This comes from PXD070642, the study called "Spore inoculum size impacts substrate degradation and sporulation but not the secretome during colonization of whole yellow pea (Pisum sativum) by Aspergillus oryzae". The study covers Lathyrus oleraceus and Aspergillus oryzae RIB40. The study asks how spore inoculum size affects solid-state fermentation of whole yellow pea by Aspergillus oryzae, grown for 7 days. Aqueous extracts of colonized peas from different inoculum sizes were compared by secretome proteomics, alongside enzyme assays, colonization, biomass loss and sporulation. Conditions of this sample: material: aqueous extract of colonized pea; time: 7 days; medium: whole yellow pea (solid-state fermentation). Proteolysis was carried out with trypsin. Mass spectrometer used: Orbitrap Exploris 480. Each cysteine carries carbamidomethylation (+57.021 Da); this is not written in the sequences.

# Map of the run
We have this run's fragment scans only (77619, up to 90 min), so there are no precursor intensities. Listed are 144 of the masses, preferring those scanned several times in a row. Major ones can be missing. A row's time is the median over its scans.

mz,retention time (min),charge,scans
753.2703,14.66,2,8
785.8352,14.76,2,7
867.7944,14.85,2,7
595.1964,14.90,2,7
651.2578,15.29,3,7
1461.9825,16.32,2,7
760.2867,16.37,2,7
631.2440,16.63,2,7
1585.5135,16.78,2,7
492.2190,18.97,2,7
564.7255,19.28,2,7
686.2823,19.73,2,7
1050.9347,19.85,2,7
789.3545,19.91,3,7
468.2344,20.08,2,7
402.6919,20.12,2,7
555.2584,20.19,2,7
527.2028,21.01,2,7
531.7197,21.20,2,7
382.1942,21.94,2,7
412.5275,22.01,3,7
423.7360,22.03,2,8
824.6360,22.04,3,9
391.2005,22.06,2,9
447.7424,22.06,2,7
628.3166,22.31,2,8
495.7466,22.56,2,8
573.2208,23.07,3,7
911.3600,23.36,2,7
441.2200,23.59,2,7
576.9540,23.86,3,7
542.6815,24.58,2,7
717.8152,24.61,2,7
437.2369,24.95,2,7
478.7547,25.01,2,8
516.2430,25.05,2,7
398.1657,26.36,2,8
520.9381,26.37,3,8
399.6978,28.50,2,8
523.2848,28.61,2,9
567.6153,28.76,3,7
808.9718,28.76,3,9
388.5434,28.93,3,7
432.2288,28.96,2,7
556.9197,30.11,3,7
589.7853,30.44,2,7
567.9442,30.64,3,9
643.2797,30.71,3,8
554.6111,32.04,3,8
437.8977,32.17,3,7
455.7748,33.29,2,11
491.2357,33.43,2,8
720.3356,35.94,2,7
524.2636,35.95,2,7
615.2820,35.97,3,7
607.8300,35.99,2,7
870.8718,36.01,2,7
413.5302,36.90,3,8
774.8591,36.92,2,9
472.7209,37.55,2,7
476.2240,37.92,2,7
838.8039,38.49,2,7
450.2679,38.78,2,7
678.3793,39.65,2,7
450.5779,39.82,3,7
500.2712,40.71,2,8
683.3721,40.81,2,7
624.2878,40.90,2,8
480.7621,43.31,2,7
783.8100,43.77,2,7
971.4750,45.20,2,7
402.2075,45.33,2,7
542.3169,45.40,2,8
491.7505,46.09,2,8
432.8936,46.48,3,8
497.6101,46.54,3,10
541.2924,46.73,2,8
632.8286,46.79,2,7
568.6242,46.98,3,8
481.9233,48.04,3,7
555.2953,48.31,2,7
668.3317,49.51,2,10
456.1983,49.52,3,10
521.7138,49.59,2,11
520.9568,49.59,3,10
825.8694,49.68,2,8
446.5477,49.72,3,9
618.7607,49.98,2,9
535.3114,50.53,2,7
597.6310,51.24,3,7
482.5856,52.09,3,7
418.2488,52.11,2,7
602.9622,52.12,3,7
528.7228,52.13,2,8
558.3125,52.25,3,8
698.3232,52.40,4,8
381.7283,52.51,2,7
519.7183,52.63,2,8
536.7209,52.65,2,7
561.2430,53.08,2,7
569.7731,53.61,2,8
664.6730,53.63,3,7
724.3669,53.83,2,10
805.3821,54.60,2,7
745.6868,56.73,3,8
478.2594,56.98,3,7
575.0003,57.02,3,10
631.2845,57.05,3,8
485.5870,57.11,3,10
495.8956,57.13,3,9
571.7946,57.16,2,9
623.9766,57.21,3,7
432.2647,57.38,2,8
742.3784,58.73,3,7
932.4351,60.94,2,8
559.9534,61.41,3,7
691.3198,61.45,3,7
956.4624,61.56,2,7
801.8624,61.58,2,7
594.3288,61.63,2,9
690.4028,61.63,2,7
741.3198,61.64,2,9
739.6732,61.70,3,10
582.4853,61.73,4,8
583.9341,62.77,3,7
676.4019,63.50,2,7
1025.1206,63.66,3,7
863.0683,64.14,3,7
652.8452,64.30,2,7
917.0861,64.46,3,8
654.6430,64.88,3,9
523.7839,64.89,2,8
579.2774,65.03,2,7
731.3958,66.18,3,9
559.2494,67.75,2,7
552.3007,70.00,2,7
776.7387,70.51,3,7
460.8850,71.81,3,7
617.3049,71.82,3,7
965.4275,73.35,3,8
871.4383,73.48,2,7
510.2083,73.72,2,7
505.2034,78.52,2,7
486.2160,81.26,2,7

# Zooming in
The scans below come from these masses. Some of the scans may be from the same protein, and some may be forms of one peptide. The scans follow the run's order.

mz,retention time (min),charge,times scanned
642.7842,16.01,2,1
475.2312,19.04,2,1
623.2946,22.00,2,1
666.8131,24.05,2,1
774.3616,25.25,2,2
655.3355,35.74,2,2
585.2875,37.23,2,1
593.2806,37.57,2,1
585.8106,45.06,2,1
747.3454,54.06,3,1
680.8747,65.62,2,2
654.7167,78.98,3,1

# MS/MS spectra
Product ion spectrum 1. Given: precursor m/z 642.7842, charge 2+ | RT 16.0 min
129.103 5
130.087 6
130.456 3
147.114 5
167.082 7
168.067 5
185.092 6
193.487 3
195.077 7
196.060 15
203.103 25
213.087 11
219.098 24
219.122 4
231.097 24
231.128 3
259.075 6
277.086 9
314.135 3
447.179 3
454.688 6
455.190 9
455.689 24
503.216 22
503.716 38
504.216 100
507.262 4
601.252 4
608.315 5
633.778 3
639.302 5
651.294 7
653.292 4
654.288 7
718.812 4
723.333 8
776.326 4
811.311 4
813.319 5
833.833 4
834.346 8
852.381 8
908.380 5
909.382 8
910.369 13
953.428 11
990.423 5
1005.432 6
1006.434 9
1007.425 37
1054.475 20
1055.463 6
Identified fragments: 203.103 -> a2, 231.097 -> b2, 1054.475 -> y9, 213.087 -> b2-18, 953.428 -> y8, 723.333 -> y6, 852.381 -> y7, 130.087 -> y1-17, 129.103 -> y1-18, 147.114 -> y1, 608.315 -> y5, 507.262 -> y4, 314.135 -> b3-18, 633.778 -> prec-18^2+
Proposed peptide: TETTEDTCTVK
How sure: 99%
Source protein: DNA, SC010 (AO090010000039, Q2TXR5)

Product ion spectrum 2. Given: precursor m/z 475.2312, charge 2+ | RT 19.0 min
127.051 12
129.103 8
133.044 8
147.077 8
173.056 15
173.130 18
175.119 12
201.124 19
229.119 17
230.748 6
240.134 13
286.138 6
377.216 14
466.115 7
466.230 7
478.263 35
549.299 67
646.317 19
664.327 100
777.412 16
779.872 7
Identified fragments: 664.327 -> y6, 549.299 -> y5, 478.263 -> y4, 201.124 -> int(DL-28), 646.317 -> y6-18, 229.119 -> int(DL), 777.412 -> y7, 173.056 -> b2, 377.216 -> y3, 175.119 -> y1, 466.230 -> prec-18^2+, 286.138 -> b3
Proposed peptide: GDLDATTTR
How sure: 99%
Source protein: DNA, SC010 (AO090010000039, Q2TXR5)

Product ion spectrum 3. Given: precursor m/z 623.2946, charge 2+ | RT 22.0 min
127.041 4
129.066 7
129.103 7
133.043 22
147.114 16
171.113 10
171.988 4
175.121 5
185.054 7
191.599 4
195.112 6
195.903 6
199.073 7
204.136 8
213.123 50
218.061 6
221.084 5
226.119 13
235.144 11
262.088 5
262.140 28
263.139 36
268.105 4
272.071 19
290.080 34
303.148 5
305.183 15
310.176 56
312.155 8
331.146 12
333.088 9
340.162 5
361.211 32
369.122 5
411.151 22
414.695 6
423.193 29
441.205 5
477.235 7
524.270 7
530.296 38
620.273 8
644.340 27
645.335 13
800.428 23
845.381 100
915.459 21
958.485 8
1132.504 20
Identified fragments: 530.296 -> y5, 644.340 -> y6, 800.428 -> y8, 133.043 -> imm C(cam), 915.459 -> y9, 1132.504 -> y11, 147.114 -> y1, 305.183 -> y3, 331.146 -> b3, 171.113 -> b2, 333.088 -> int(GCD), 204.136 -> y2, 129.103 -> y1-18, 340.162 -> int(NPQ), 303.148 -> a3
Proposed peptide: IGCDGVNPQTGK
How sure: 99%
Source protein: tripeptidyl-peptidase II (AO090166000084, Q2U9N2)

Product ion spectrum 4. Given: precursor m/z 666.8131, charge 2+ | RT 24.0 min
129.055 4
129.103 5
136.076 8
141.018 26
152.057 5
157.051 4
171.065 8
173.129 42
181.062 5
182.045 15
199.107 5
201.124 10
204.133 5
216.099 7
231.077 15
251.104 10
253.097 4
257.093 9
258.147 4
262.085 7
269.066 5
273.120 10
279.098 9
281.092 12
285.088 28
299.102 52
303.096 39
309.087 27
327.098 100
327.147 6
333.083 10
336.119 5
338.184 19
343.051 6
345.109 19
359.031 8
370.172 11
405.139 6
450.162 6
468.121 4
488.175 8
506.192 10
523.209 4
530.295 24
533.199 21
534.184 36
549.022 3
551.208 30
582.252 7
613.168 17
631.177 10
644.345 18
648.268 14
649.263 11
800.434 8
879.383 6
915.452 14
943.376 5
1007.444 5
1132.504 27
Against scan 3, the neutral mass is about 87.04 Da heavier. Shared peaks include scan 3's y2, y5, y6, y8, y9 and y11. Shifted by that mass: scan 3's b2 to 258.147 (b3 here).
Identified fragments: 173.129 -> a2, 1132.504 -> y11, 530.295 -> y5, 533.199 -> b5, 644.345 -> y6, 915.452 -> y9, 201.124 -> b2, 800.434 -> y8, 204.133 -> y2, 129.103 -> y1-18, 258.147 -> b3
Proposed peptide: SIGCDGVNPQTGK
How sure: 99%
Source protein: tripeptidyl-peptidase II (AO090166000084, Q2U9N2)

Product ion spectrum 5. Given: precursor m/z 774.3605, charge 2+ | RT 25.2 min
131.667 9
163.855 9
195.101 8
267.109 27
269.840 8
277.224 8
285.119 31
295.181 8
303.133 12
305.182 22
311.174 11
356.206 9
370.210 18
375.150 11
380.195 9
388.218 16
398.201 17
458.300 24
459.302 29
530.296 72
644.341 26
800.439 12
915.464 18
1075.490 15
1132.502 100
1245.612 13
Against scan 4, the neutral mass is about 215.09 Da heavier. Shared peaks include scan 4's y5, y6, y8, y9 and y11.
Identified fragments: 1132.502 -> y11, 530.296 -> y5, 285.119 -> b4-18, 644.341 -> y6, 305.182 -> y3, 915.464 -> y9, 398.201 -> b5-18, 1075.490 -> y10, 1245.612 -> y12, 303.133 -> b4, 800.439 -> y8, 311.174 -> int(VNP)
Proposed peptide: AGSSIGCDGVNPQTGK
How sure: 99%
Source protein: tripeptidyl-peptidase II (AO090166000084, Q2U9N2)

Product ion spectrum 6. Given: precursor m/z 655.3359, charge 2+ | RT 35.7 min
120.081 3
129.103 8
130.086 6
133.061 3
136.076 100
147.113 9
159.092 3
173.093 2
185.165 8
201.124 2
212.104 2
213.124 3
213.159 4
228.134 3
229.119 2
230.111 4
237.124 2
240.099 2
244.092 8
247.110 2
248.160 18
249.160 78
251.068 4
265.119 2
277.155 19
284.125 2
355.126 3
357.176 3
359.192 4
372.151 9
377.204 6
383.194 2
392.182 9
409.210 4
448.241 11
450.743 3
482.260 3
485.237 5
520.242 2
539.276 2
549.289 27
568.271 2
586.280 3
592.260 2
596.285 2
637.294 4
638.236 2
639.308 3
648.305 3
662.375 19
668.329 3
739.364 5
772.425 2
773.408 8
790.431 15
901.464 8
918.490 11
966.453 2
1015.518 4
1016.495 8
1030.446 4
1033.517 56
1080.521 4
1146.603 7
Identified fragments: 136.076 -> imm Y, 249.160 -> a2, 1033.517 -> y9, 549.289 -> y5, 662.375 -> y6, 277.155 -> b2, 248.160 -> y2, 790.431 -> y7, 918.490 -> y8, 448.241 -> y4, 147.113 -> y1, 372.151 -> int(DQQ), 392.182 -> b3, 773.408 -> y7-17, 129.103 -> y1-18, 901.464 -> y8-17, 244.092 -> int(DQ), 1016.495 -> y9-17, 1146.603 -> y10, 377.204 -> y3, 130.086 -> y1-17, 485.237 -> int(LDQQ), 359.192 -> y3-18, 450.743 -> y8-18^2+, 648.305 -> b5, 357.176 -> int(LDQ), 520.242 -> b4, 772.425 -> y7-18, 229.119 -> int(LD), 173.093 -> int(TA), 201.124 -> int(LD-28)
Proposed peptide: YLDQQITAETK
How sure: 99%
Source protein: tripeptidyl-peptidase II (AO090166000084, Q2U9N2)

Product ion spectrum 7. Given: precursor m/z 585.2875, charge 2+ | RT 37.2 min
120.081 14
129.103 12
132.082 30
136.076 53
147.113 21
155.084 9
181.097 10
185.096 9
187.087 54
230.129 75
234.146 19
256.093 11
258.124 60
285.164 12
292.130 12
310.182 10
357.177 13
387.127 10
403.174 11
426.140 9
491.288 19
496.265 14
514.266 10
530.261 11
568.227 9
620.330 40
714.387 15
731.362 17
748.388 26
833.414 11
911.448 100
Identified fragments: 911.448 -> y8, 230.129 -> a2, 258.124 -> b2, 136.076 -> imm Y, 620.330 -> y6, 748.388 -> y7, 147.113 -> y1, 234.146 -> y2, 491.288 -> y5, 731.362 -> y7-17, 129.103 -> y1-18, 292.130 -> int(YQ), 403.174 -> b3-18
Proposed peptide: AWYQESAVSK with an M+1 precursor
How sure: 99%
Source protein: tripeptidyl-peptidase II (AO090166000084, Q2U9N2)

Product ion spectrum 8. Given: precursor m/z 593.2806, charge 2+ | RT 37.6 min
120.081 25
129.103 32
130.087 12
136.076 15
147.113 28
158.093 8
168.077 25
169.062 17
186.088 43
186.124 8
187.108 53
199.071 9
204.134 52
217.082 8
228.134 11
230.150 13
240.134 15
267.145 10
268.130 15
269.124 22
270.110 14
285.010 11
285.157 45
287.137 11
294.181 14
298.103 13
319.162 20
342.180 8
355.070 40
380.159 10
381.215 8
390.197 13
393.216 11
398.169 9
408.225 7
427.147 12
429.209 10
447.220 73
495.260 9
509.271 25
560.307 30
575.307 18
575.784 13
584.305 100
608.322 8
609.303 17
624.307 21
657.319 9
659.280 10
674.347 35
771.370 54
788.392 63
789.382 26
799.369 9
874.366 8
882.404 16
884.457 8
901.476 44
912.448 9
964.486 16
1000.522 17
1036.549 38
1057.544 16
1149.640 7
Identified fragments: 771.370 -> y6, 186.088 -> b2, 129.103 -> y1-18, 147.113 -> y1, 120.081 -> imm F, 168.077 -> b2-18, 509.271 -> y4, 269.124 -> b3-18, 624.307 -> y5, 169.062 -> b2-17, 882.404 -> y7-17, 270.110 -> b3-17, 294.181 -> y2, 130.087 -> y1-17, 287.137 -> b3, 659.280 -> b6-18, 398.169 -> b4-17, 874.366 -> b8-18, 158.093 -> a2, 408.225 -> y3
Proposed peptide: QGTQFDTNFK
How sure: 99%
Source protein: DNA, SC010 (AO090010000039, Q2TXR5)
Apparently also in the isolation window: QGVLNNIGADGK, charge 2, m/z 593.31; its peaks: 204.134 -> y2, 285.157 -> b3, 319.162 -> y3, 390.197 -> y4, 447.220 -> y5, 560.307 -> y6, 674.347 -> y7, 788.392 -> y8, 901.476 -> y9

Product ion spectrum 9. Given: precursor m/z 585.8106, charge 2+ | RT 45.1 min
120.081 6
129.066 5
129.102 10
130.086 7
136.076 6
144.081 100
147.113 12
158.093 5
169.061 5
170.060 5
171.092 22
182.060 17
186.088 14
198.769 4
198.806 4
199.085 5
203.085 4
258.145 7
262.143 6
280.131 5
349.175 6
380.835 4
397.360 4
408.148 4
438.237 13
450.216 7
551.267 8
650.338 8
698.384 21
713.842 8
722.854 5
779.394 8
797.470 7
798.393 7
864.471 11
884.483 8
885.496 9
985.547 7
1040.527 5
Identified fragments: 698.384 -> y5, 186.088 -> b2, 438.237 -> y3, 147.113 -> y1, 129.102 -> y1-18, 884.483 -> y7, 258.145 -> y2-17, 130.086 -> y1-17, 985.547 -> y8, 797.470 -> y6, 136.076 -> imm Y, 120.081 -> imm F, 169.061 -> b2-17, 158.093 -> a2
Proposed peptide: ANTSVFLYQK
How sure: 99%
Source protein: DNA, SC010 (AO090010000039, Q2TXR5)

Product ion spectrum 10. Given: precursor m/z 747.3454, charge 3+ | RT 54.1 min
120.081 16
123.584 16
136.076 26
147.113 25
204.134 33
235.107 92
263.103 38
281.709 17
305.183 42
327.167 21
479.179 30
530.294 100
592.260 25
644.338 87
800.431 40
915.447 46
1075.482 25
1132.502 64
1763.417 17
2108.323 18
Relative to scan 5, this peptide measures about 692.31 Da heavier. Recurring here: that scan's y3, y5, y6, y8, y9, y10 and y11.
Identified fragments: 530.294 -> y5, 235.107 -> a2, 644.338 -> y6, 1132.502 -> y11, 915.447 -> y9, 305.183 -> y3, 800.431 -> y8, 263.103 -> b2, 204.134 -> y2, 479.179 -> b4, 147.113 -> y1, 1075.482 -> y10, 592.260 -> b5, 327.167 -> int(PQT), 120.081 -> imm F
Proposed peptide: DFTDITAGSSIGCDGVNPQTGK
How sure: 99%
Source protein: tripeptidyl-peptidase II (AO090166000084, Q2U9N2)

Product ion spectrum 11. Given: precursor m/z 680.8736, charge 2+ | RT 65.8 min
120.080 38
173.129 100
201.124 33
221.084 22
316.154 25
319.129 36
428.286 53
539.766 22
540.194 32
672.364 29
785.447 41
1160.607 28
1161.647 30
Identified fragments: 173.129 -> a2, 428.286 -> y4, 785.447 -> y7, 120.080 -> imm F, 201.124 -> b2, 672.364 -> y6, 1160.607 -> y10, 316.154 -> b3
Proposed peptide: TVDFIIDEPAIK
How sure: 90%
Source protein: methylmalonate-semialdehyde dehydrogenase (CoA acylating) (AO090009000314, Q2UUH3)

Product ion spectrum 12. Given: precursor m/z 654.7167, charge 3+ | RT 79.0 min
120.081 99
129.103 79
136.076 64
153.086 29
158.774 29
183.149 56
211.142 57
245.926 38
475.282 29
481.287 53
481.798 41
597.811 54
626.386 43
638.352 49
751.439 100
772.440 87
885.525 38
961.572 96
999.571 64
Identified fragments: 751.439 -> y7, 120.081 -> imm F, 961.572 -> y9, 772.440 -> b8, 129.103 -> y1-18, 999.571 -> b10, 136.076 -> imm Y, 481.287 -> y9^2+, 638.352 -> y6, 885.525 -> b9, 475.282 -> y5
Proposed peptide: AGKPTLGFLNPLLYSGALK with an M+2 precursor
How sure: 90%
Source protein: tripeptidyl-peptidase II (AO090166000084, Q2U9N2)

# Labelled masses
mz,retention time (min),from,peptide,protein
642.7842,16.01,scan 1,TETTEDTCTVK,"DNA, SC010 (Q2TXR5)"
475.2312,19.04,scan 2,GDLDATTTR,"DNA, SC010 (Q2TXR5)"
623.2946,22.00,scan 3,IGCDGVNPQTGK,tripeptidyl-peptidase II (Q2U9N2)
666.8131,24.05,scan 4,SIGCDGVNPQTGK,tripeptidyl-peptidase II (Q2U9N2)
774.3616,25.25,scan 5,AGSSIGCDGVNPQTGK,tripeptidyl-peptidase II (Q2U9N2)
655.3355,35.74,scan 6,YLDQQITAETK,tripeptidyl-peptidase II (Q2U9N2)
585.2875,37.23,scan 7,AWYQESAVSK with an M+1 precursor,tripeptidyl-peptidase II (Q2U9N2)
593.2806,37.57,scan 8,QGTQFDTNFK,"DNA, SC010 (Q2TXR5)"
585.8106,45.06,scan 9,ANTSVFLYQK,"DNA, SC010 (Q2TXR5)"
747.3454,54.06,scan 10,DFTDITAGSSIGCDGVNPQTGK,tripeptidyl-peptidase II (Q2U9N2)
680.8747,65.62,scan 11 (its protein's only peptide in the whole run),TVDFIIDEPAIK,methylmalonate-semialdehyde dehydrogenase (CoA acylating) (Q2UUH3) (rests on one peptide)
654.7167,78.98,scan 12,AGKPTLGFLNPLLYSGALK with an M+2 precursor,tripeptidyl-peptidase II (Q2U9N2)

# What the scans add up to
- Scans 1, 2, 8 and 9: 4 peptides of DNA, SC010 (AO090010000039, Q2TXR5). These scans cover residues 73-82, 113-133 and 187-195 of its 222 residues.
- Scans 3, 4, 5, 6, 7, 10 and 12: 7 peptides of tripeptidyl-peptidase II (AO090166000084, Q2U9N2). These scans cover residues 433-453 and 514-554 of its 594 residues.